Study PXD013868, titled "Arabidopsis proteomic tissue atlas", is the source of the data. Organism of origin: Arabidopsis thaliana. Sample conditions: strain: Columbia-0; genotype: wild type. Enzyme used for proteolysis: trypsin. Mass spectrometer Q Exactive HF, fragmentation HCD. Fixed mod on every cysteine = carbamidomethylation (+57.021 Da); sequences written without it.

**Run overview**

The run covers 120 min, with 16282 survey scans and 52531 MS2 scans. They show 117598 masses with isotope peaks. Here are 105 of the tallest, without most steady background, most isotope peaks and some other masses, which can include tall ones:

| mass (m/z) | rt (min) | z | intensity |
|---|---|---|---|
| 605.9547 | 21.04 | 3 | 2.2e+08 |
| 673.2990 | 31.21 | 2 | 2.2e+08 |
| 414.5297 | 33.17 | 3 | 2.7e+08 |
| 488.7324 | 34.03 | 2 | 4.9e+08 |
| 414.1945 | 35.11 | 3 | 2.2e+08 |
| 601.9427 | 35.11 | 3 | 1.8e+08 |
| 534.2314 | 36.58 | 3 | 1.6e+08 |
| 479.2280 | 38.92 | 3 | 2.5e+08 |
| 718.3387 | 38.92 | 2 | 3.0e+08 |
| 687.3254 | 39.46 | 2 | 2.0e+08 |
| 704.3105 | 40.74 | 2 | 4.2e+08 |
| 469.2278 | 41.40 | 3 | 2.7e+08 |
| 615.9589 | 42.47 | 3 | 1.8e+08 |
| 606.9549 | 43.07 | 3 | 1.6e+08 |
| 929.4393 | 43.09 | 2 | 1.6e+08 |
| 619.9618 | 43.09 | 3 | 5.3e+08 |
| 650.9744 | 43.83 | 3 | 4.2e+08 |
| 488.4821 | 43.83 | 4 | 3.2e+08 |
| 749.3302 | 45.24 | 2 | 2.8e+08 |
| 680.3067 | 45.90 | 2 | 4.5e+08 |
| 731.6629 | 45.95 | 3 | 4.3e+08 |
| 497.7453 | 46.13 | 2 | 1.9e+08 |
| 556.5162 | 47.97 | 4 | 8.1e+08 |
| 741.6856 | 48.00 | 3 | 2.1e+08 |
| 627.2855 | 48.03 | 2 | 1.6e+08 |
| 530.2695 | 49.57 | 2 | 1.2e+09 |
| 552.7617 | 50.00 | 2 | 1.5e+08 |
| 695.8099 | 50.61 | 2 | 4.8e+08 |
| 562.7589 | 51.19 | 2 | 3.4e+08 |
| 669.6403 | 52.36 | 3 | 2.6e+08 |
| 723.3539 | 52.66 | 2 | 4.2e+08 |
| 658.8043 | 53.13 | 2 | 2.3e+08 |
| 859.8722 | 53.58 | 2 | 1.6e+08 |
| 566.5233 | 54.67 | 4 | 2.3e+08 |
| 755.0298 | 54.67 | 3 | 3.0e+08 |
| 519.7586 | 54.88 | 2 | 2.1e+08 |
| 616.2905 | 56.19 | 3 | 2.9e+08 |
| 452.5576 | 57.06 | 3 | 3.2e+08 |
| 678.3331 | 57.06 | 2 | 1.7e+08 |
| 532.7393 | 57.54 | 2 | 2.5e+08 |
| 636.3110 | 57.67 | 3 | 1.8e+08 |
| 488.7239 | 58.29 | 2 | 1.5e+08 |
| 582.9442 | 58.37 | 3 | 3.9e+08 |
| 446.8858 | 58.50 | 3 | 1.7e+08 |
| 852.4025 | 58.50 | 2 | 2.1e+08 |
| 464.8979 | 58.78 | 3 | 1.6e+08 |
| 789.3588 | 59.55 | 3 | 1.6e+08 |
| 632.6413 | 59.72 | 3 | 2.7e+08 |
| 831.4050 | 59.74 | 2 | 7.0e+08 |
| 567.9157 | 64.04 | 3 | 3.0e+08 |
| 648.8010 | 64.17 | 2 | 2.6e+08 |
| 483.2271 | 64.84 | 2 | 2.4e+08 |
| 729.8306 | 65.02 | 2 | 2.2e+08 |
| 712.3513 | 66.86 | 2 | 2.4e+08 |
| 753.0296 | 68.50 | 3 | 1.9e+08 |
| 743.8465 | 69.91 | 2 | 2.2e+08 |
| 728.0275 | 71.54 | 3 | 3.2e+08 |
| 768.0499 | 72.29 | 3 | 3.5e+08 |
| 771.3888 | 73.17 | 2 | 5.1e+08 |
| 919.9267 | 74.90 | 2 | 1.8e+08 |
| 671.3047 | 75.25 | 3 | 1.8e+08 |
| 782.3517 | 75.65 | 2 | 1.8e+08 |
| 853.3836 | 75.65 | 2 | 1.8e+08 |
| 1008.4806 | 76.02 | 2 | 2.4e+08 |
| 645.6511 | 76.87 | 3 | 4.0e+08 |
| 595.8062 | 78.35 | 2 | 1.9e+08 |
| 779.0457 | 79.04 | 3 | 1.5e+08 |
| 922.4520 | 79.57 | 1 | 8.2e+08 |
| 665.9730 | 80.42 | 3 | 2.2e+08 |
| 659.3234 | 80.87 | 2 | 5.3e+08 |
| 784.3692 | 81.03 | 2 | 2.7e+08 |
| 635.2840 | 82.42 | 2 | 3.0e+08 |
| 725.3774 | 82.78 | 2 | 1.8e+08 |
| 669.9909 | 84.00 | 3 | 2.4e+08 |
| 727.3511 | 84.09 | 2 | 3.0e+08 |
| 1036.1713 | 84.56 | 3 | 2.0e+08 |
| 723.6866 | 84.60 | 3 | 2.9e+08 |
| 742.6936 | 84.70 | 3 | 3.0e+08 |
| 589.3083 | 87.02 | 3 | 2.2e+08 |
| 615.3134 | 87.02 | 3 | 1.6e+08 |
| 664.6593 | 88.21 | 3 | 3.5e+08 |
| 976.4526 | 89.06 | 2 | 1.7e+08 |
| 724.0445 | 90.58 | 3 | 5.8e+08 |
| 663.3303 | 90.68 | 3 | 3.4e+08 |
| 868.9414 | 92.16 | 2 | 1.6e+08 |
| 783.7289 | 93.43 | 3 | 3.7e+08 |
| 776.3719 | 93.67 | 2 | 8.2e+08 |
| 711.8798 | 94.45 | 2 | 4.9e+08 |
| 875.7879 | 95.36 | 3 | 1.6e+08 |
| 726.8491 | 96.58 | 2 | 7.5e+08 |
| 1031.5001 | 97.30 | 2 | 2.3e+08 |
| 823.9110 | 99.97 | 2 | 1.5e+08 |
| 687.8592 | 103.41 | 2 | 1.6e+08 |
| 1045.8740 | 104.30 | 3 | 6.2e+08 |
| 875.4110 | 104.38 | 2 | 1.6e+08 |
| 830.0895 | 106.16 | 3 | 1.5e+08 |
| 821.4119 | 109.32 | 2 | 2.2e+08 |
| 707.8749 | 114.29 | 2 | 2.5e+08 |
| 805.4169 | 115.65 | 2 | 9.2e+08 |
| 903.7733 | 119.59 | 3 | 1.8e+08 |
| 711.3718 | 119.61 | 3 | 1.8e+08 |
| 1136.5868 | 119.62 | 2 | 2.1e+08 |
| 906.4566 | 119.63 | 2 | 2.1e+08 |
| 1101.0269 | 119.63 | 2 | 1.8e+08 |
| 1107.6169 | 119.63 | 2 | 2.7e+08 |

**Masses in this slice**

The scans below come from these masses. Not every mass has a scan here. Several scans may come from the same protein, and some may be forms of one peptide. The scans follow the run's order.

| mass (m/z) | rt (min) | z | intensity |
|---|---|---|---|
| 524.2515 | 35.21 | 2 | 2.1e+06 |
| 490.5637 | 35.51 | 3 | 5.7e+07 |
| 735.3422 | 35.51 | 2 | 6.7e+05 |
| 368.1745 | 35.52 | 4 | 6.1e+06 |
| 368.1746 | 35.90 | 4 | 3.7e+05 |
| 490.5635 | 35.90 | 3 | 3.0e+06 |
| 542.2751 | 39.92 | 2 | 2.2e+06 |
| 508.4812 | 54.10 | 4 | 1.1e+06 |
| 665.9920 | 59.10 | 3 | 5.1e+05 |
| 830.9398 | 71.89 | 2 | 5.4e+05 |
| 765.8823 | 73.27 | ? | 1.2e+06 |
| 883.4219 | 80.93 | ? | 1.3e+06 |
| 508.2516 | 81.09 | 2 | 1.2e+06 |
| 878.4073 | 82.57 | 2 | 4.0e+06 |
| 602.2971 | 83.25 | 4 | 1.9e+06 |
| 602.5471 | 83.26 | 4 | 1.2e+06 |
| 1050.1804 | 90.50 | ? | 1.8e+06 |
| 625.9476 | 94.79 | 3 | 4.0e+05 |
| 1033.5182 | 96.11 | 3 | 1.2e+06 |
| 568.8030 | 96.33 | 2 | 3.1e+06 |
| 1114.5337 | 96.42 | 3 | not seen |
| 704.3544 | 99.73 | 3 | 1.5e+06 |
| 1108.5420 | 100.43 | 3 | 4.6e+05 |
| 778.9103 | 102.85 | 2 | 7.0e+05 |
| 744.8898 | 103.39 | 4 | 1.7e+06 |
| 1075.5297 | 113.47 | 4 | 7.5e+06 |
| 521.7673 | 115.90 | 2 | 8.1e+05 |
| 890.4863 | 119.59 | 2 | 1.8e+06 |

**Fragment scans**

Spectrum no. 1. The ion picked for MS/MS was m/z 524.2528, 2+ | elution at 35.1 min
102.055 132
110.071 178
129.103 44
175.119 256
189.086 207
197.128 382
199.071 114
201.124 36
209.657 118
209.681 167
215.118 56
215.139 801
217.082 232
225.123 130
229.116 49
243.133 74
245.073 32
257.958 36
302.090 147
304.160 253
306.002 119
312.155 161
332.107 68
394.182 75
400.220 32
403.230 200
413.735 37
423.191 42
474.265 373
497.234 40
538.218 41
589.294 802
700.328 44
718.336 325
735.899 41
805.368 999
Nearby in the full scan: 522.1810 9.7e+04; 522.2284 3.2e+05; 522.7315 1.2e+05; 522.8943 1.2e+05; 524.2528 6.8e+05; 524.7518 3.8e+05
Assigned peaks:
| m/z | ion |
|---|---|
| 805.37 | y_7 |
| 589.29 | y_5 |
| 215.14 | a_2 |
| 474.27 | y_4 |
| 718.34 | y_6 |
| 175.12 | y_1 |
| 304.16 | y_2 |
| 217.08 | internal-SE |
| 189.09 | internal-SE-CO |
| 403.23 | y_3 |
| 312.16 | b_3-H2O |
| 102.06 | a_1 |
| 225.12 | b_2-H2O |
| 199.07 | internal-SE-H2O |
| 394.18 | y_7-H2O^2+ |
| 243.13 | b_2 |
| 332.11 | internal-SED |
| 229.12 | internal-VE |
| 700.33 | y_6-H2O |
| 201.12 | internal-LS |
Putative peptide: ELSEDAVER
ID confidence: confident, 99%
Source protein: ABC transporter C family member 4 (ABCC4, Q7DM58)

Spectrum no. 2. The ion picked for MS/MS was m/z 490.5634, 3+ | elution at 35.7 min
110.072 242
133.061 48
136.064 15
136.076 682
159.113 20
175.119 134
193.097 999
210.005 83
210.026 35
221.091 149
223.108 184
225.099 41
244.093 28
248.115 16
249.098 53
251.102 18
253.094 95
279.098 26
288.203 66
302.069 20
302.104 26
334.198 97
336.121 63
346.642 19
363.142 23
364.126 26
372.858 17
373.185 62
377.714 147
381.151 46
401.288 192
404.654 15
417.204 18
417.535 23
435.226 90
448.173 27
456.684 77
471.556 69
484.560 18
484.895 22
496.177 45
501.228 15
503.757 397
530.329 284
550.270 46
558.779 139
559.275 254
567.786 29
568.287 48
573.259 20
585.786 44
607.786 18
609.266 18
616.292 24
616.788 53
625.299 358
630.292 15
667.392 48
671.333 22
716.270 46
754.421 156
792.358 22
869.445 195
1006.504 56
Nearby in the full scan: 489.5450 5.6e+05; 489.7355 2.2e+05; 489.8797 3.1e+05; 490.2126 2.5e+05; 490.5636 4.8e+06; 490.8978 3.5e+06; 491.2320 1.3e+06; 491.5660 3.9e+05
Assigned peaks:
| m/z | ion |
|---|---|
| 193.10 | a_2 |
| 136.08 | imm(Y) |
| 503.76 | y_8^2+ |
| 625.30 | y_10^2+ |
| 530.33 | y_4 |
| 559.28 | y_9-NH3^2+ |
| 110.07 | imm(H) |
| 869.45 | y_7 |
| 401.29 | y_3 |
| 754.42 | y_6 |
| 221.09 | b_2 |
| 377.71 | y_6^2+ |
| 558.78 | y_9-H2O^2+ |
| 175.12 | y_1 |
| 334.20 | y_5^2+ |
| 253.09 | internal-HD |
| 435.23 | y_7^2+ |
| 471.56 | y_11^3+ |
| 288.20 | y_2 |
| 336.12 | b_3 |
| 1006.50 | y_8 |
| 616.79 | y_10-NH3^2+ |
| 667.39 | y_5 |
| 716.27 | b_6 |
| 381.15 | internal-DQH |
| 496.18 | internal-DQHD |
| 225.10 | internal-SH |
| 567.79 | y_9^2+ |
| 244.09 | internal-DQ |
| 279.10 | internal-YD |
| 616.29 | y_10-H2O^2+ |
| 417.54 | y_10^3+ isotope |
| 484.90 | precursor-H2O^3+ isotope |
| 484.56 | precursor-H2O^3+ |
| 417.20 | y_10^3+ |
| 251.10 | internal-YD-CO |
Putative peptide: GYDQHDSHELLR
ID confidence: confident, 99%
Source protein: ubiquitinyl hydrolase 1 (AT9943_LOCUS350, A0A7G2DRW9)

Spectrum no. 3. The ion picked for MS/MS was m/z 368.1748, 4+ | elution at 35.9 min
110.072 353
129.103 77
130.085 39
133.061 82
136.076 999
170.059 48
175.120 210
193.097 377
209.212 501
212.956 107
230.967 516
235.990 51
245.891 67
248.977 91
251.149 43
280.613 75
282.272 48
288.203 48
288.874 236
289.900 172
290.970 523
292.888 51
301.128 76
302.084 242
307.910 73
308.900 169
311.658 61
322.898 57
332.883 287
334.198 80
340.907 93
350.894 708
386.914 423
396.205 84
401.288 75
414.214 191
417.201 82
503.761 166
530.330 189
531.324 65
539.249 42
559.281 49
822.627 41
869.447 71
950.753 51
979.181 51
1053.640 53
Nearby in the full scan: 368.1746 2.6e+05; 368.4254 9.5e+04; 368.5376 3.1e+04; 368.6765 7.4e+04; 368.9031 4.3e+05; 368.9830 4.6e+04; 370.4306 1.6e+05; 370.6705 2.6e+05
The same neutral mass as scan 2, at another charge and at about the same time. Shared peaks include scan 2's y_1, y_2, y_3, y_4, y_5^2+, y_7, y_8^2+ and y_10^3+.
Assigned peaks:
| m/z | ion |
|---|---|
| 136.08 | imm(Y) |
| 193.10 | a_2 |
| 110.07 | imm(H) |
| 175.12 | y_1 |
| 530.33 | y_4 |
| 503.76 | y_8^2+ |
| 417.20 | y_10^3+ |
| 334.20 | y_5^2+ |
| 401.29 | y_3 |
| 869.45 | y_7 |
| 559.28 | y_9-NH3^2+ |
| 288.20 | y_2 |
Putative peptide: GYDQHDSHELLR
ID confidence: confident, 99%
Source protein: ubiquitinyl hydrolase 1 (AT9943_LOCUS350, A0A7G2DRW9)

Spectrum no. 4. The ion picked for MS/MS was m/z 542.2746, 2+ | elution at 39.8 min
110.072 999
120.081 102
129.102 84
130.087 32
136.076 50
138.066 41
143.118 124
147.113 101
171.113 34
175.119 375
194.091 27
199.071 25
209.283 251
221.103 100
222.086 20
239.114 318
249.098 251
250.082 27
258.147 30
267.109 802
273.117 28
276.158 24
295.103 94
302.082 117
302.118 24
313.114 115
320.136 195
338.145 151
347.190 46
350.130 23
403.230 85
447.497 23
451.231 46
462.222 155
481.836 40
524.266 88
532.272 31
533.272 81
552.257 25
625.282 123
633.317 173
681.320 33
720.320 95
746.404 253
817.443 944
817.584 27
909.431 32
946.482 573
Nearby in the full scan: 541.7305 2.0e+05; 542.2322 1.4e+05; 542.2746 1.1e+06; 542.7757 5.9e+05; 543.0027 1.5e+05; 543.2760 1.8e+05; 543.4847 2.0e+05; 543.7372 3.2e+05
Assigned peaks:
| m/z | ion |
|---|---|
| 110.07 | imm(H) |
| 817.44 | y_7 |
| 267.11 | b_2 |
| 946.48 | y_8 |
| 175.12 | y_1 |
| 239.11 | a_2 |
| 746.40 | y_6 |
| 249.10 | b_2-H2O |
| 320.14 | b_3-H2O |
| 633.32 | y_5 |
| 338.15 | b_3 |
| 403.23 | y_3 |
| 533.27 | precursor-H2O^2+ |
| 451.23 | b_4 |
| 681.32 | b_6 |
| 909.43 | b_8 |
| 532.27 | y_4 |
| 273.12 | y_2-NH3 |
Putative peptide: HEALTELDR
ID confidence: confident, 99%
Source protein: Factor of DNA methylation 1 (FDM1, Q9S9P3)

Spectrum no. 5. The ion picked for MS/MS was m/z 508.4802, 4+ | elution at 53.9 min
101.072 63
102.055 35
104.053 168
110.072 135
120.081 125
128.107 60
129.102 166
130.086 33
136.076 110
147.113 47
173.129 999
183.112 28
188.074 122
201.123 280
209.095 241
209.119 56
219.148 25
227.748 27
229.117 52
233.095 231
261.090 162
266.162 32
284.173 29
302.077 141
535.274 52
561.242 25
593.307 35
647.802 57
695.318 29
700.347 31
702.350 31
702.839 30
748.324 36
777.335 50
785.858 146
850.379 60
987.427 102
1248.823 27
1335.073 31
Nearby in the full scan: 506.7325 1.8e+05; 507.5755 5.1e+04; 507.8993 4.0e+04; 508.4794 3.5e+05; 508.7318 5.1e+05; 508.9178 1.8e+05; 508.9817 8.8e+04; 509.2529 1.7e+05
Assigned peaks:
| m/z | ion |
|---|---|
| 173.13 | a_2 |
| 201.12 | b_2 |
| 233.10 | internal-ME-CO |
| 104.05 | imm(M) |
| 129.10 | y_1-H2O |
| 261.09 | internal-ME |
| 785.86 | y_13^2+ |
| 110.07 | imm(H) |
| 120.08 | imm(F) |
| 136.08 | imm(Y) |
| 987.43 | y_8 |
| 850.38 | y_14^2+ |
| 647.80 | y_11^2+ |
| 535.27 | y_4 |
| 147.11 | y_1 |
| 102.06 | imm(E) |
| 130.09 | y_1-NH3 |
| 266.16 | y_2-H2O |
| 284.17 | y_2 |
| 183.11 | b_2-H2O |
Putative peptide: TVMEFEGHLSSYDHNHK
ID confidence: confident, 99%
Source protein: G-patch domain-containing protein (At5g26610, A0A654G4B6)

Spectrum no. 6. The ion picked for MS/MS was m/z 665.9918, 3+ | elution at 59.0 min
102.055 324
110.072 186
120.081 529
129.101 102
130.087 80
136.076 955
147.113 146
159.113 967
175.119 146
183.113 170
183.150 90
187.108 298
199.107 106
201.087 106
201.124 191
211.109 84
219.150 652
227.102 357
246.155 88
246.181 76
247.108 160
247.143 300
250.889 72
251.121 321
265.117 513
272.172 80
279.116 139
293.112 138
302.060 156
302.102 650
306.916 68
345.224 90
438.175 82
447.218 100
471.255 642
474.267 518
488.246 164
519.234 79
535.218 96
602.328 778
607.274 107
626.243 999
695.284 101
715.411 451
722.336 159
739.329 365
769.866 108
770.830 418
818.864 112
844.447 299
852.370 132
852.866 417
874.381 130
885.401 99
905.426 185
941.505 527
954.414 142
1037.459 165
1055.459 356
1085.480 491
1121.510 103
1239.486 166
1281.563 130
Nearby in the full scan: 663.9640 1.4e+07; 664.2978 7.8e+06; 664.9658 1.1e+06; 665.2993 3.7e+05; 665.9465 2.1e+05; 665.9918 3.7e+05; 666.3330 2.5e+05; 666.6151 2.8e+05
Assigned peaks:
| m/z | ion |
|---|---|
| 159.11 | a_2 |
| 602.33 | y_5 |
| 471.26 | y_8^2+ |
| 941.51 | y_8 |
| 474.27 | y_4 |
| 715.41 | y_6 |
| 1055.46 | b_10 |
| 102.06 | imm(E) |
| 844.45 | y_7 |
| 187.11 | b_2 |
| 110.07 | imm(H) |
| 905.43 | y_16^2+ |
| 1037.46 | b_10-H2O |
| 175.12 | y_1 |
| 954.41 | b_9 |
| 1281.56 | b_12 |
| 769.87 | y_13^2+ |
| 345.22 | y_3 |
| 246.16 | y_2 |
| 519.23 | b_10-H2O^2+ |
Putative peptide: SVSAIHEDDTPELQEVAR
ID confidence: confident, 99%
Source protein: Hexokinase-3 (HXK3, Q9LPS1)

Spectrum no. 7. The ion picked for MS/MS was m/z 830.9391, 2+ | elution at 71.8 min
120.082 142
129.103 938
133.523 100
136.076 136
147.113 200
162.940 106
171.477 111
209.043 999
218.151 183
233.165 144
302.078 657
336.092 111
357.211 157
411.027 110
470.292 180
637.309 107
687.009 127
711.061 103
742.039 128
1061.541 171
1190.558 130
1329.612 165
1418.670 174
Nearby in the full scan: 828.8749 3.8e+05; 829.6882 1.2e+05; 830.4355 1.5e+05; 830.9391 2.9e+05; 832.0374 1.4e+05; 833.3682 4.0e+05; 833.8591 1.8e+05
Assigned peaks:
| m/z | ion |
|---|---|
| 129.10 | y_1-H2O |
| 147.11 | y_1 |
| 218.15 | y_2 |
| 470.29 | b_4 |
| 1418.67 | y_12 |
| 1061.54 | y_9 |
| 1329.61 | b_11 |
| 357.21 | b_3 |
| 1190.56 | y_10 |
Putative peptide: KLDIEIEETEEIAK via the M+1 peak
ID confidence: fairly confident, 90%
Source protein: G-patch domain-containing protein (At5g26610, A0A654G4B6)

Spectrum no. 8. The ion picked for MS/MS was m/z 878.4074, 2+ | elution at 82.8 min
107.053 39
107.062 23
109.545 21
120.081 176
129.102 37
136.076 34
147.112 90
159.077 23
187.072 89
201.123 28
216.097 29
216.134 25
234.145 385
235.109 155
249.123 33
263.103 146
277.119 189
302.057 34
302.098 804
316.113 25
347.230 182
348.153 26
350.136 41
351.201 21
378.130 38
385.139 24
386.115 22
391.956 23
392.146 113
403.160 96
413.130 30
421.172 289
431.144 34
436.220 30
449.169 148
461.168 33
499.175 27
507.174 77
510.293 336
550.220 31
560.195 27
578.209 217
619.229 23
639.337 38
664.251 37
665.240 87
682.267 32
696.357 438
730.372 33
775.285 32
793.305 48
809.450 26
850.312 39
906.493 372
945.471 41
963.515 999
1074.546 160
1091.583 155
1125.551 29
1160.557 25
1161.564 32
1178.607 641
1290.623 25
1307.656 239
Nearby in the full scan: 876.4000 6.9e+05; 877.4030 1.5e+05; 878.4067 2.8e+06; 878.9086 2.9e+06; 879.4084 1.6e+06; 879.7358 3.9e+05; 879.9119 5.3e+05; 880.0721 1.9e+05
Assigned peaks:
| m/z | ion |
|---|---|
| 963.52 | y_9 |
| 302.10 | b_3 |
| 1178.61 | y_11 |
| 696.36 | y_6 |
| 234.15 | y_2 |
| 906.49 | y_8 |
| 510.29 | y_4 |
| 421.17 | a_4 |
| 1307.66 | y_12 |
| 578.21 | b_5 |
| 277.12 | internal-FE |
| 347.23 | y_3 |
| 120.08 | imm(F) |
| 1074.55 | y_10-NH3 |
| 235.11 | internal-DF-CO |
| 1091.58 | y_10 |
| 449.17 | b_4 |
| 263.10 | internal-DF |
| 392.15 | internal-DFE |
| 147.11 | y_1 |
| 187.07 | b_2 |
| 665.24 | b_6 |
| 507.17 | internal-DDFE |
| 793.31 | b_7 |
| 350.14 | internal-GEY |
| 850.31 | b_8 |
| 378.13 | internal-DDF |
| 639.34 | y_5 |
| 129.10 | y_1-H2O |
| 136.08 | imm(Y) |
| 249.12 | internal-FE-CO |
| 1161.56 | y_11-NH3 |
| 775.29 | b_7-H2O |
| 216.10 | internal-SQ |
| 201.12 | internal-LS |
| 560.20 | b_5-H2O |
| 809.45 | y_7 |
| 216.13 | y_2-H2O |
| 1290.62 | y_12-NH3 |
| 159.08 | a_2 |
Putative peptide: ADDFESQGPIGEYLSK
ID confidence: confident, 99%
Source protein: Factor of DNA methylation 1 (FDM1, Q9S9P3)

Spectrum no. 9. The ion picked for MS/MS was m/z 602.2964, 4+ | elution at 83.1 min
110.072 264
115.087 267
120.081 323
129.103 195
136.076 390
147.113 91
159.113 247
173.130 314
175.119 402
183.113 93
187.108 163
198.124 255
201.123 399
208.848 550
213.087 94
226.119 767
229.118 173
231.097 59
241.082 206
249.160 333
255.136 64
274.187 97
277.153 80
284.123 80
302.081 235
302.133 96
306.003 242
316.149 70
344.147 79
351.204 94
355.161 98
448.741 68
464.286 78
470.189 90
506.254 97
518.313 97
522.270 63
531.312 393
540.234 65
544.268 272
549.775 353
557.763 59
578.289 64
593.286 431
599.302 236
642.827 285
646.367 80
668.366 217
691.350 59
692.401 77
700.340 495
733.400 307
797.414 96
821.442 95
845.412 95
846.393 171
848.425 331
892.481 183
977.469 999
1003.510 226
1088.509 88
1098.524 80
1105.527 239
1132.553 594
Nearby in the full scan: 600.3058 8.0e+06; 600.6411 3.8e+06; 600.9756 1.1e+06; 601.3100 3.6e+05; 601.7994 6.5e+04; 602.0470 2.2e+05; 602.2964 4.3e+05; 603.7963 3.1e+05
Assigned peaks:
| m/z | ion |
|---|---|
| 977.47 | b_18-H2O^2+ |
| 700.34 | y_12^2+ |
| 175.12 | y_1 |
| 531.31 | y_4 |
| 136.08 | imm(Y) |
| 549.78 | y_9^2+ |
| 249.16 | a_2 |
| 642.83 | y_11^2+ |
| 110.07 | imm(H) |
| 599.30 | y_10^2+ |
| 668.37 | y_5 |
| 506.25 | y_8^2+ |
| 302.13 | internal-SVD |
| 797.41 | y_6 |
| 1098.52 | y_9 |
| 277.15 | b_2 |
| 284.12 | internal-SVD-H2O |
| 344.15 | internal-DLD |
| 316.15 | internal-LDS |
| 448.74 | y_7^2+ |
| 578.29 | b_5 |
Putative peptide: LYSVDLDSLDSVSDVEHPMKR via the M+1 peak
ID confidence: confident, 99%
Source protein: F-box protein CPR1 (CPR1, Q9SU30)

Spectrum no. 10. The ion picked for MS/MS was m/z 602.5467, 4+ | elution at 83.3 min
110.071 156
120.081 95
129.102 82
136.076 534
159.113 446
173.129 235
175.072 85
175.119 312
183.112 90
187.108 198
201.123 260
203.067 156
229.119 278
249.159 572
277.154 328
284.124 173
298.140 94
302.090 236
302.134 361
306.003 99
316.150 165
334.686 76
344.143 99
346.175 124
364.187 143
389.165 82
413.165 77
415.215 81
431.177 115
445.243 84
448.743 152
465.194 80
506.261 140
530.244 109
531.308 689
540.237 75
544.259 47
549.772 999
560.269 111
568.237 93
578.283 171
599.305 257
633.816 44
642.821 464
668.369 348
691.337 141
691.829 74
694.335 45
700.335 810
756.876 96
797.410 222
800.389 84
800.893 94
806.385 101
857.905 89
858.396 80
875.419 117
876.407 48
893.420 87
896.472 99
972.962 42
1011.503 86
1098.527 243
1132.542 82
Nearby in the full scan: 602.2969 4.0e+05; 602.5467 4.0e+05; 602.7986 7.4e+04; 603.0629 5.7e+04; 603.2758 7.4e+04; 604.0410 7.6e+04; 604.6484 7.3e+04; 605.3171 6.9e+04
Assigned peaks:
| m/z | ion |
|---|---|
| 549.77 | y_9^2+ |
| 700.34 | y_12^2+ |
| 531.31 | y_4 |
| 249.16 | a_2 |
| 136.08 | imm(Y) |
| 642.82 | y_11^2+ |
| 159.11 | internal-SV-CO |
| 302.13 | internal-SVD |
| 668.37 | y_5 |
| 277.15 | b_2 |
| 175.12 | y_1 |
| 229.12 | internal-DL |
| 201.12 | internal-SL |
| 599.31 | y_10^2+ |
| 1098.53 | y_9 |
| 173.13 | internal-SL-CO |
| 797.41 | y_6 |
| 187.11 | internal-SV |
| 284.12 | internal-SVD-H2O |
| 578.28 | b_5 |
| 316.15 | internal-LDS |
| 203.07 | internal-DS |
| 110.07 | imm(H) |
| 448.74 | y_7^2+ |
| 364.19 | b_3 |
| 691.34 | y_12-H2O^2+ |
| 506.26 | y_8^2+ |
| 346.18 | b_3-H2O |
| 875.42 | b_8-H2O |
| 431.18 | internal-DLDS |
| 560.27 | b_5-H2O |
| 806.39 | b_7 |
| 344.14 | internal-DLD |
| 896.47 | y_7 |
| 756.88 | y_13^2+ |
| 800.89 | y_14^2+ isotope |
| 298.14 | internal-LDS-H2O |
| 183.11 | internal-SL-H2O |
| 857.91 | y_15^2+ |
| 893.42 | b_8 |
| 1011.50 | y_8 |
| 175.07 | internal-DS-CO |
| 445.24 | b_4-H2O |
| 800.39 | y_14^2+ |
| 389.17 | internal-DSVS |
| 415.22 | internal-SVDL |
| 334.69 | y_5^2+ |
| 691.83 | y_12-NH3^2+ |
| 633.82 | y_11-H2O^2+ |
Putative peptide: LYSVDLDSLDSVSDVEHPMKR via the M+2 peak
ID confidence: confident, 99%
Source protein: F-box protein CPR1 (CPR1, Q9SU30)

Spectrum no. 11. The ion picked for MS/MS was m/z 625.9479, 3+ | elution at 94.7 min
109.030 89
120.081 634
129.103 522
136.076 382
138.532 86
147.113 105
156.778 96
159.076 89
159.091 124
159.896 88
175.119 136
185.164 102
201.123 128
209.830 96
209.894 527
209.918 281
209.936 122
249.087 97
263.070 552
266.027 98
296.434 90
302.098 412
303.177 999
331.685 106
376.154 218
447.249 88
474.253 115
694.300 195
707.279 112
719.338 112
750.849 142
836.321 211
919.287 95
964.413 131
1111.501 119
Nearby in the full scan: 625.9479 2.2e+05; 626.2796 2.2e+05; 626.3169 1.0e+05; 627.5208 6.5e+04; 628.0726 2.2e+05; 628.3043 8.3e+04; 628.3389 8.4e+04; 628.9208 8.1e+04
Assigned peaks:
| m/z | ion |
|---|---|
| 303.18 | y_2 |
| 120.08 | imm(F) |
| 263.07 | b_2 |
| 376.15 | b_3 |
| 836.32 | y_6 |
| 694.30 | y_10^2+ |
| 750.85 | y_11^2+ |
| 175.12 | y_1 |
| 964.41 | y_7 |
| 707.28 | y_5 |
Putative peptide: M(+15.99)DLLEFFKEECDQR
ID confidence: confident, 99%
Source protein: ABC transporter I family member 19 (ABCI19, Q3EDJ0)

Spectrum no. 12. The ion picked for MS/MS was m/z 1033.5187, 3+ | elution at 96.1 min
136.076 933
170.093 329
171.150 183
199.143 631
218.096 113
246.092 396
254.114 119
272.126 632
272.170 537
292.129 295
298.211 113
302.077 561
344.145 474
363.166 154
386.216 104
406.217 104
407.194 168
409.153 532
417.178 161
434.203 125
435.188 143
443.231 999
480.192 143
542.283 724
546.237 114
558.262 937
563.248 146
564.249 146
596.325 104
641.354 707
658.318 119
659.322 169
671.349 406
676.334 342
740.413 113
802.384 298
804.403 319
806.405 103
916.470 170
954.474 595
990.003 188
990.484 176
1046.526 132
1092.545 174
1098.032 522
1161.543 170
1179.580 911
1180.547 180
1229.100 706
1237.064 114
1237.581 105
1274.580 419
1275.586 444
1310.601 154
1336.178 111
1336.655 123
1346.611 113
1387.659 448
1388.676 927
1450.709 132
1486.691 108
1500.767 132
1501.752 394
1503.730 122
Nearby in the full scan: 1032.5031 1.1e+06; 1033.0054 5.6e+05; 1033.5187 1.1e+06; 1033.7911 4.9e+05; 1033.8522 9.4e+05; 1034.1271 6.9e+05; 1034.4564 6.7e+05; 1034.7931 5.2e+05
Assigned peaks:
| m/z | ion |
|---|---|
| 136.08 | imm(Y) |
| 1179.58 | y_21^2+ |
| 542.28 | b_5 |
| 641.35 | b_6 |
| 1229.10 | y_22^2+ |
| 199.14 | b_2 |
| 954.47 | y_17^2+ |
| 1098.03 | y_20^2+ |
| 344.15 | internal-VED |
| 990.00 | y_18^2+ |
| 171.15 | a_2 |
| 298.21 | b_3 |
| 740.41 | b_7 |
Putative peptide: VVVEDVVYESAPSNLEDLSTSSDLAFRR via the M+1 peak
ID confidence: fairly confident, 90%
Source protein: Methyltransferase type 11 domain-containing protein (AXX17_At2g27950, A0A178VRB6)

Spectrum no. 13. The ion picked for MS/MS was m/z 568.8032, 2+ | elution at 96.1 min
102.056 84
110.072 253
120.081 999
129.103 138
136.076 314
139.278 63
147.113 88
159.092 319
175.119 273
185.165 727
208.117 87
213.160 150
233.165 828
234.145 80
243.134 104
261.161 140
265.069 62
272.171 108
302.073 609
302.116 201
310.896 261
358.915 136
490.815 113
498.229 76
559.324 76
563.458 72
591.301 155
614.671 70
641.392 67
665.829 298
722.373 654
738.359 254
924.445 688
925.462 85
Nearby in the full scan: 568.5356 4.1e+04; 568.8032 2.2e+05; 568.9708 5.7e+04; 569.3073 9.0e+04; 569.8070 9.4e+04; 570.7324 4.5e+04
Assigned peaks:
| m/z | ion |
|---|---|
| 120.08 | imm(F) |
| 185.17 | a_2 |
| 924.45 | y_7 |
| 159.09 | imm(W) |
| 591.30 | y_5 |
| 213.16 | b_2 |
| 129.10 | y_1-H2O |
| 243.13 | internal-LE |
| 147.11 | y_1 |
| 102.06 | imm(E) |
| 234.15 | y_2 |
Putative peptide: LVWFDLESK
ID confidence: confident, 99%
Source protein: F-box protein CPR1 (CPR1, Q9SU30)

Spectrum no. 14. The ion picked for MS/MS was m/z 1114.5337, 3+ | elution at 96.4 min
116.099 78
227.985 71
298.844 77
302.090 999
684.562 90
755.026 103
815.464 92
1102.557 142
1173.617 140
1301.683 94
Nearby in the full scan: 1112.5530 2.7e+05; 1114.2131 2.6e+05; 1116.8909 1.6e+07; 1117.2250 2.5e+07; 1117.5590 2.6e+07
Assigned peaks:
| m/z | ion |
|---|---|
| 1102.56 | y_10 |
| 1173.62 | y_11 |
| 1301.68 | y_12 |
| 815.46 | y_7 |
Putative peptide: AAYAELQM(+15.99)AQRPYDN(+0.98)DAIQAADTAVVEELR via the M+2 peak
ID confidence: doubtful, 30%
Competing matches: AAYAELQ(+0.98)M(+15.99)AQRPYDNDAIQAADTAVVEELR via the M+2 peak, doubtful, 10%; AAYAELQM(+15.99)AQ(+0.98)RPYDNDAIQAADTAVVEELR via the M+2 peak, doubtful, 10%; AAYAELQM(+15.99)AQRPYDNDAIQAADTAVVEELR via the M+3 peak, doubtful, 10%
Source protein: UNE1 (At1g29300, A0A178WMX1), if the peptide is right

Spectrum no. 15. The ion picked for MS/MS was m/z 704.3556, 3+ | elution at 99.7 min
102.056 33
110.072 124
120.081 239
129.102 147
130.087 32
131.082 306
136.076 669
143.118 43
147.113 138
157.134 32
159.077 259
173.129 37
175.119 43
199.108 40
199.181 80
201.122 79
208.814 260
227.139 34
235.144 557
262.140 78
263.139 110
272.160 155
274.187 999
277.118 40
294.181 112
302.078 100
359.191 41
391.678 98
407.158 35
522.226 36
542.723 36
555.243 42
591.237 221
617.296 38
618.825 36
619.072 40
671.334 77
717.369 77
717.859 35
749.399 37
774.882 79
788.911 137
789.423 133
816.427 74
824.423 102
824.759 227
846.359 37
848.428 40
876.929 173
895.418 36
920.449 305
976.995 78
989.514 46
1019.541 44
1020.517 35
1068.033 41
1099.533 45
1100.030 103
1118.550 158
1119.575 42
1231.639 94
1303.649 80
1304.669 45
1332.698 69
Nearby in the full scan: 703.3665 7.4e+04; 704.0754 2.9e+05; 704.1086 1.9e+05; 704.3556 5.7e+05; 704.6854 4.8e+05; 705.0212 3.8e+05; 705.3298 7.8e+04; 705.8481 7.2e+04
Assigned peaks:
| m/z | ion |
|---|---|
| 131.08 | a_2 |
| 920.45 | y_16^2+ |
| 159.08 | b_2 |
| 120.08 | imm(F) |
| 876.93 | y_15^2+ |
| 1118.55 | y_9 |
| 272.16 | b_3 |
| 129.10 | y_1-H2O |
| 147.11 | y_1 |
| 1231.64 | y_10 |
| 774.88 | y_13^2+ |
| 262.14 | y_2 |
| 977.00 | y_17^2+ |
| 717.37 | y_12^2+ |
| 1332.70 | y_11 |
| 989.51 | y_8 |
| 359.19 | b_4 |
| 848.43 | y_14^2+ |
| 407.16 | internal-SGFD |
| 102.06 | imm(E) |
| 130.09 | y_1-NH3 |
Putative peptide: SALSGFDTTIEEDEKLLDK
ID confidence: fairly confident, 90%
Source protein: [Fructose-bisphosphate aldolase]-lysine N-methyltransferase, chloroplastic (LSMT-L, Q9XI84)

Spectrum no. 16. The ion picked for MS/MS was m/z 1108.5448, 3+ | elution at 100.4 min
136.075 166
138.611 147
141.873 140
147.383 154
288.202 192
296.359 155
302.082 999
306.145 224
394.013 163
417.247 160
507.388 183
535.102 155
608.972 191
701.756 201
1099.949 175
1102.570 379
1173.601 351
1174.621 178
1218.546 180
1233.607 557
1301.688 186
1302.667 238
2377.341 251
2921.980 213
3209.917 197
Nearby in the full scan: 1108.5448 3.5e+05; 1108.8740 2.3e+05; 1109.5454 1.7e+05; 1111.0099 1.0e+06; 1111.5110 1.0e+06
Assigned peaks:
| m/z | ion |
|---|---|
| 1233.61 | b_11 |
| 1102.57 | y_10 |
| 1173.60 | y_11 |
| 306.15 | b_3 |
| 288.20 | y_2 |
| 1301.69 | y_12 |
| 136.08 | imm(Y) |
| 417.25 | y_3 |
Putative peptide: AAYAELQMAQRPYDNDAIQAADTAVVEELR via the M+1 peak
ID confidence: tentative, 55%
Source protein: UNE1 (At1g29300, A0A178WMX1), if the peptide is right

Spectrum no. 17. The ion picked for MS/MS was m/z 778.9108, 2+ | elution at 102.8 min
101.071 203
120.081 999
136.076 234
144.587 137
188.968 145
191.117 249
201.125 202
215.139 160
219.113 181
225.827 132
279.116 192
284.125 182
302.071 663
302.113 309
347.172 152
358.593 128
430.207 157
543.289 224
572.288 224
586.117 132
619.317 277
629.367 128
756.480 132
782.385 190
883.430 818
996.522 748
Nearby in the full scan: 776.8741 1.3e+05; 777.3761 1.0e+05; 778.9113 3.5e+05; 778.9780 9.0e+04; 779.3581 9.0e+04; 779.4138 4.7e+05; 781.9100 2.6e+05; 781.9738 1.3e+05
Assigned peaks:
| m/z | ion |
|---|---|
| 120.08 | imm(F) |
| 883.43 | y_8 |
| 996.52 | y_9 |
| 619.32 | y_6 |
| 191.12 | a_2 |
| 136.08 | imm(Y) |
| 543.29 | b_5-H2O |
| 101.07 | imm(Q) |
| 201.13 | y_2-NH3 |
| 782.39 | y_7 |
| 219.11 | b_2 |
| 215.14 | internal-TL |
| 430.21 | b_4-H2O |
| 347.17 | b_3 |
Putative peptide: AFQTLLTYMGNVAK
ID confidence: fairly confident, 90%
Source protein: ubiquitinyl hydrolase 1 (AT9943_LOCUS350, A0A7G2DRW9)

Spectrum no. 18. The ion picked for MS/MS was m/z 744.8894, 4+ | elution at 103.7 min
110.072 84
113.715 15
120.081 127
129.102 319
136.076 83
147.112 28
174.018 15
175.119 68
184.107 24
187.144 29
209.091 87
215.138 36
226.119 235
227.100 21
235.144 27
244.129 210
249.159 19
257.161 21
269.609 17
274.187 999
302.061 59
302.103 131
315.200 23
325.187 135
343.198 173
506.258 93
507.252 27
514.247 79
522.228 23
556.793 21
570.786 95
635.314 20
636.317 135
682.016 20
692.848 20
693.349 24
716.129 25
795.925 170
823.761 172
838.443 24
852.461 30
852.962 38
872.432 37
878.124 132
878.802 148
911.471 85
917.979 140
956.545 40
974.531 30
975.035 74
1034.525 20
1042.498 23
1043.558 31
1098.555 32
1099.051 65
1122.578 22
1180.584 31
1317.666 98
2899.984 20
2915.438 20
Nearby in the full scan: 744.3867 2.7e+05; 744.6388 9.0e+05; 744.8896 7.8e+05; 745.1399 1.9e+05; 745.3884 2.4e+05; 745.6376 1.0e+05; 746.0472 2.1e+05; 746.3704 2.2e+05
Assigned peaks:
| m/z | ion |
|---|---|
| 274.19 | y_2 |
| 226.12 | b_2-H2O |
| 244.13 | b_2 |
| 343.20 | b_3 |
| 823.76 | y_20^3+ |
| 795.93 | y_12^2+ |
| 917.98 | y_14^2+ |
| 636.32 | b_11^2+ |
| 325.19 | b_3-H2O |
| 878.12 | y_21^3+ |
| 120.08 | imm(F) |
| 570.79 | b_10^2+ |
| 506.26 | b_4 |
| 110.07 | imm(H) |
| 136.08 | imm(Y) |
| 514.25 | b_9^2+ |
| 975.04 | y_15^2+ isotope |
| 175.12 | y_1 |
| 1099.05 | b_18^2+ |
| 852.96 | y_13^2+ isotope |
| 974.53 | y_15^2+ |
| 852.46 | y_13^2+ |
| 693.35 | b_12^2+ isotope |
| 315.20 | a_3 |
| 522.23 | internal-PEGTH |
| 227.10 | b_2-NH3 |
| 257.16 | y_2-NH3 |
| 635.31 | internal-PEGTHL |
| 692.85 | b_12^2+ |
Putative peptide: DKVYPEGTHLMIPWFERPIIYDVR via the M+2 peak
ID confidence: fairly confident, 90%
Source protein: Prohibitin-6, mitochondrial (PHB6, Q9SIL6)

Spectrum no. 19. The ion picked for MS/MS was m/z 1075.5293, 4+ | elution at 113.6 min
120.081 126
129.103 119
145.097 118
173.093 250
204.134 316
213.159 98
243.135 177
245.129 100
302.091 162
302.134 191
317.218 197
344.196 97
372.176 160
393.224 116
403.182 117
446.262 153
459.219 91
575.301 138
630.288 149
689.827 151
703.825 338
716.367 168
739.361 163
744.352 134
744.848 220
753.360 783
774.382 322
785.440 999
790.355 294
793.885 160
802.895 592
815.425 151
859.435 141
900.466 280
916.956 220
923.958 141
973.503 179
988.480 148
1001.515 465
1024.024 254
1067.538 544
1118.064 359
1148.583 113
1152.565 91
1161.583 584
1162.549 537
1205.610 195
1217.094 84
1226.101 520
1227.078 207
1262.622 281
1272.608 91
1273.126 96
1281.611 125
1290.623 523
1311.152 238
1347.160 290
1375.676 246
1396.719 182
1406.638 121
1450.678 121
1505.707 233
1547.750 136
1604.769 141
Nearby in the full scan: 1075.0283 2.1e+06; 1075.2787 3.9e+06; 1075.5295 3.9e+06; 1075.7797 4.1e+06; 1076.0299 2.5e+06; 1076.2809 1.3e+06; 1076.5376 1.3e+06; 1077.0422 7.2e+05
Assigned peaks:
| m/z | ion |
|---|---|
| 785.44 | y_7 |
| 753.36 | b_14^2+ |
| 802.90 | b_15^2+ |
| 1161.58 | y_22^2+ |
| 1067.54 | y_20^2+ |
| 1290.62 | y_24^2+ |
| 1226.10 | y_23^2+ |
| 1001.52 | y_9 |
| 1118.06 | y_21^2+ |
| 703.83 | b_13^2+ |
| 774.38 | y_15^2+ |
| 204.13 | y_2 |
| 790.36 | b_8 |
| 1347.16 | y_25^2+ |
| 1262.62 | y_12 |
| 900.47 | y_8 |
| 1024.02 | y_19^2+ |
| 173.09 | b_2 |
| 1375.68 | b_25^2+ |
| 1311.15 | b_24^2+ |
| 1505.71 | b_14 |
| 916.96 | y_17^2+ |
| 744.85 | b_14-NH3^2+ |
| 317.22 | y_3 |
| 1205.61 | y_11 |
| 302.13 | b_3 |
| 973.50 | y_18^2+ |
| 243.14 | internal-LE |
| 372.18 | internal-LEE |
| 793.89 | b_15-H2O^2+ |
| 446.26 | y_4 |
| 630.29 | b_12^2+ |
| 988.48 | b_18^2+ |
| 923.96 | b_17^2+ |
| 859.44 | b_16^2+ |
| 1604.77 | b_15 |
| 575.30 | y_5 |
| 1547.75 | y_15 |
| 744.35 | b_14-H2O^2+ |
| 120.08 | imm(F) |
| 1281.61 | y_24-H2O^2+ |
| 1406.64 | b_13 |
| 129.10 | y_1-H2O |
| 145.10 | a_2 |
| 403.18 | b_4 |
| 393.22 | y_7^2+ |
| 1148.58 | y_10 |
| 245.13 | internal-PF |
| 213.16 | internal-VL |
| 344.20 | internal-PFV |
| 1152.57 | y_22-H2O^2+ |
| 1217.09 | y_23-H2O^2+ |
Putative peptide: TAETSSNVKEDPFVVLEESTSTLREPSTGGFTDPLEEIGK via the M+2 peak
ID confidence: confident, 99%
Source protein: Auxilin-related protein 2 (At4g12770, Q0WQ57)

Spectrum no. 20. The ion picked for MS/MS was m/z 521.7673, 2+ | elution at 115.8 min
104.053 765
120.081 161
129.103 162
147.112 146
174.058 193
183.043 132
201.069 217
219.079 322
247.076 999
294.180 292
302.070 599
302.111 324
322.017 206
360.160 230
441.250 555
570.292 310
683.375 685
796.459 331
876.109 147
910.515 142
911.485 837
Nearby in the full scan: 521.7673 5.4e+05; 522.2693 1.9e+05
Assigned peaks:
| m/z | ion |
|---|---|
| 247.08 | b_2 |
| 911.49 | y_7 |
| 104.05 | imm(M) |
| 683.38 | y_5 |
| 441.25 | y_3 |
| 796.46 | y_6 |
| 219.08 | a_2 |
| 570.29 | y_4 |
| 294.18 | y_2 |
| 360.16 | b_3 |
| 129.10 | y_1-H2O |
| 120.08 | imm(F) |
| 147.11 | y_1 |
Putative peptide: MDLLEFFK
ID confidence: confident, 99%
Source protein: ABC transporter I family member 19 (ABCI19, Q3EDJ0) (or a close relative)

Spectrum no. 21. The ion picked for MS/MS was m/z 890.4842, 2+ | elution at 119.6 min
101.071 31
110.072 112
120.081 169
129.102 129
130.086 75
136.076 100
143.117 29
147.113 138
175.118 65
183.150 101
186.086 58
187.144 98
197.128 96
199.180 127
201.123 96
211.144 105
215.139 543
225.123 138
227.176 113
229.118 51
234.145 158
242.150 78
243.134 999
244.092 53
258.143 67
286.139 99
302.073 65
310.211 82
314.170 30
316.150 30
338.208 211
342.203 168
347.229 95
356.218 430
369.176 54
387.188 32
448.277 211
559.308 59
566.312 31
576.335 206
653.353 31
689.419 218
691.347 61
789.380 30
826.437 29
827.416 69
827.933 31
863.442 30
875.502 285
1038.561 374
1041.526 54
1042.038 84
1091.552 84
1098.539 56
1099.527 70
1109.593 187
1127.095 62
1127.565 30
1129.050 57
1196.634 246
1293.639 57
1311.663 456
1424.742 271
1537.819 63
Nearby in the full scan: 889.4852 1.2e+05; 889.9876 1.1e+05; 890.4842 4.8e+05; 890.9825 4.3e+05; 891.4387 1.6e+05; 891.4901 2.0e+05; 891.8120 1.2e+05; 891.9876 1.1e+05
Assigned peaks:
| m/z | ion |
|---|---|
| 243.13 | b_2 |
| 215.14 | a_2 |
| 1311.66 | y_11 |
| 356.22 | b_3 |
| 1038.56 | y_8 |
| 875.50 | y_7 |
| 1424.74 | y_12 |
| 1196.63 | y_10 |
| 689.42 | y_6 |
| 448.28 | y_4 |
| 338.21 | b_3-H2O |
| 576.34 | y_5 |
| 1109.59 | y_9 |
| 342.20 | internal-LLD |
| 234.15 | y_2 |
| 147.11 | y_1 |
| 225.12 | b_2-H2O |
| 129.10 | y_1-H2O |
| 199.18 | internal-LL-CO |
| 227.18 | internal-LL |
| 136.08 | imm(Y) |
| 201.12 | internal-LS |
| 347.23 | y_3 |
| 242.15 | internal-LQ |
| 130.09 | y_1-NH3 |
| 1537.82 | y_13 |
| 559.31 | y_5-NH3 |
| 1293.64 | y_11-H2O |
| 229.12 | internal-LD |
| 387.19 | internal-LDSA |
| 101.07 | imm(Q) |
| 653.35 | b_6-H2O |
| 316.15 | internal-LDS |
Putative peptide: ELLLDSAYWLQTLSK
ID confidence: confident, 99%
Source protein: Factor of DNA methylation 1 (FDM1, Q9S9P3)

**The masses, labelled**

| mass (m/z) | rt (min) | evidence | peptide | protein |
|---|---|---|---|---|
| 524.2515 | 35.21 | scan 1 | ELSEDAVER | ABCC4 |
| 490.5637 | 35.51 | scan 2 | GYDQHDSHELLR | ubiquitinyl hydrolase 1 (A0A7G2DRW9) |
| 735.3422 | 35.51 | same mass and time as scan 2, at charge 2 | GYDQHDSHELLR | ubiquitinyl hydrolase 1 (A0A7G2DRW9) |
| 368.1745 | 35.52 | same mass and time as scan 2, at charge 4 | GYDQHDSHELLR | ubiquitinyl hydrolase 1 (A0A7G2DRW9) |
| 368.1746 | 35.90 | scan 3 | GYDQHDSHELLR | ubiquitinyl hydrolase 1 (A0A7G2DRW9) |
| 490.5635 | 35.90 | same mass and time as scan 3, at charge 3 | GYDQHDSHELLR | ubiquitinyl hydrolase 1 (A0A7G2DRW9) |
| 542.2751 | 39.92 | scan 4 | HEALTELDR | FDM1 |
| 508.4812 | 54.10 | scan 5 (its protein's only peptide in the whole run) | TVMEFEGHLSSYDHNHK | G-patch domain-containing protein (A0A654G4B6) (rests on one peptide) |
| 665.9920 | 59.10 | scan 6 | SVSAIHEDDTPELQEVAR | HXK3 |
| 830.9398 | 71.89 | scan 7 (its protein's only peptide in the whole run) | KLDIEIEETEEIAK via the M+1 peak | G-patch domain-containing protein (A0A654G4B6) (rests on one peptide) |
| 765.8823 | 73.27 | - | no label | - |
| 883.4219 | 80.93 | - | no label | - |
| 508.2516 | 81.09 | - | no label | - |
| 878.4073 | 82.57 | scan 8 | ADDFESQGPIGEYLSK | FDM1 |
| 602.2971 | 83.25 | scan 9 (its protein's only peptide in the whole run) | LYSVDLDSLDSVSDVEHPMKR via the M+1 peak | CPR1 (rests on one peptide) |
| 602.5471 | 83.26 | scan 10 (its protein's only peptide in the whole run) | LYSVDLDSLDSVSDVEHPMKR via the M+2 peak | CPR1 (rests on one peptide) |
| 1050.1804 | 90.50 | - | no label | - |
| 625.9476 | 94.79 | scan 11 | M(+15.99)DLLEFFKEECDQR | ABCI19 |
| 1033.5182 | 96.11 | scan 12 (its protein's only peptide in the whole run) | VVVEDVVYESAPSNLEDLSTSSDLAFRR via the M+1 peak | Methyltransferase type 11 domain-containing protein (A0A178VRB6) (rests on one peptide) |
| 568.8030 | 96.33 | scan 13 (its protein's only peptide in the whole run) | LVWFDLESK | CPR1 (rests on one peptide) |
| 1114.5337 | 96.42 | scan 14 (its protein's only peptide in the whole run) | AAYAELQM(+15.99)AQRPYDN(+0.98)DAIQAADTAVVEELR via the M+2 peak (only a guess) | UNE1 (A0A178WMX1), if the peptide is right (rests on one peptide) |
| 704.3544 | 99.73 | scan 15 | SALSGFDTTIEEDEKLLDK | LSMT-L |
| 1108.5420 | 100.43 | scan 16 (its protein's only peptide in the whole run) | AAYAELQMAQRPYDNDAIQAADTAVVEELR via the M+1 peak (uncertain) | UNE1 (A0A178WMX1), if the peptide is right (rests on one peptide) |
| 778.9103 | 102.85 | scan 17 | AFQTLLTYMGNVAK | ubiquitinyl hydrolase 1 (A0A7G2DRW9) |
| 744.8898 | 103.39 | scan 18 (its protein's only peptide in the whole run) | DKVYPEGTHLMIPWFERPIIYDVR via the M+2 peak | PHB6 (rests on one peptide) |
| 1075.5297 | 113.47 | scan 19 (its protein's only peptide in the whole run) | TAETSSNVKEDPFVVLEESTSTLREPSTGGFTDPLEEIGK via the M+2 peak | At4g12770 (rests on one peptide) |
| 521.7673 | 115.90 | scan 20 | MDLLEFFK | ABCI19 (or a close relative) |
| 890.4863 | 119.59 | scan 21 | ELLLDSAYWLQTLSK | FDM1 |

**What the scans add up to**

- Scans 2, 3 and 17: 2 peptides of ubiquitinyl hydrolase 1 (AT9943_LOCUS350, A0A7G2DRW9). These scans cover residues 310-321 and 1331-1344 of its 1420 residues.
- Scans 4, 8 and 21: 3 peptides of Factor of DNA methylation 1 (FDM1, Q9S9P3). These scans cover residues 137-151, 219-234 and 344-352 of its 634 residues.
- Scans 5 and 7: 2 peptides of G-patch domain-containing protein (At5g26610, A0A654G4B6). These scans cover residues 125-138 and 172-188 of its 301 residues.
- Scans 9, 10 and 13: 2 peptides of F-box protein CPR1 (CPR1, Q9SU30). These scans cover residues 65-85 and 336-344 of its 413 residues.
- Scans 11 and 20: 2 peptides of ABC transporter I family member 19 (ABCI19, Q3EDJ0). These scans cover residues 185-198 of its 290 residues. 1 of the peptides could also come from a close relative.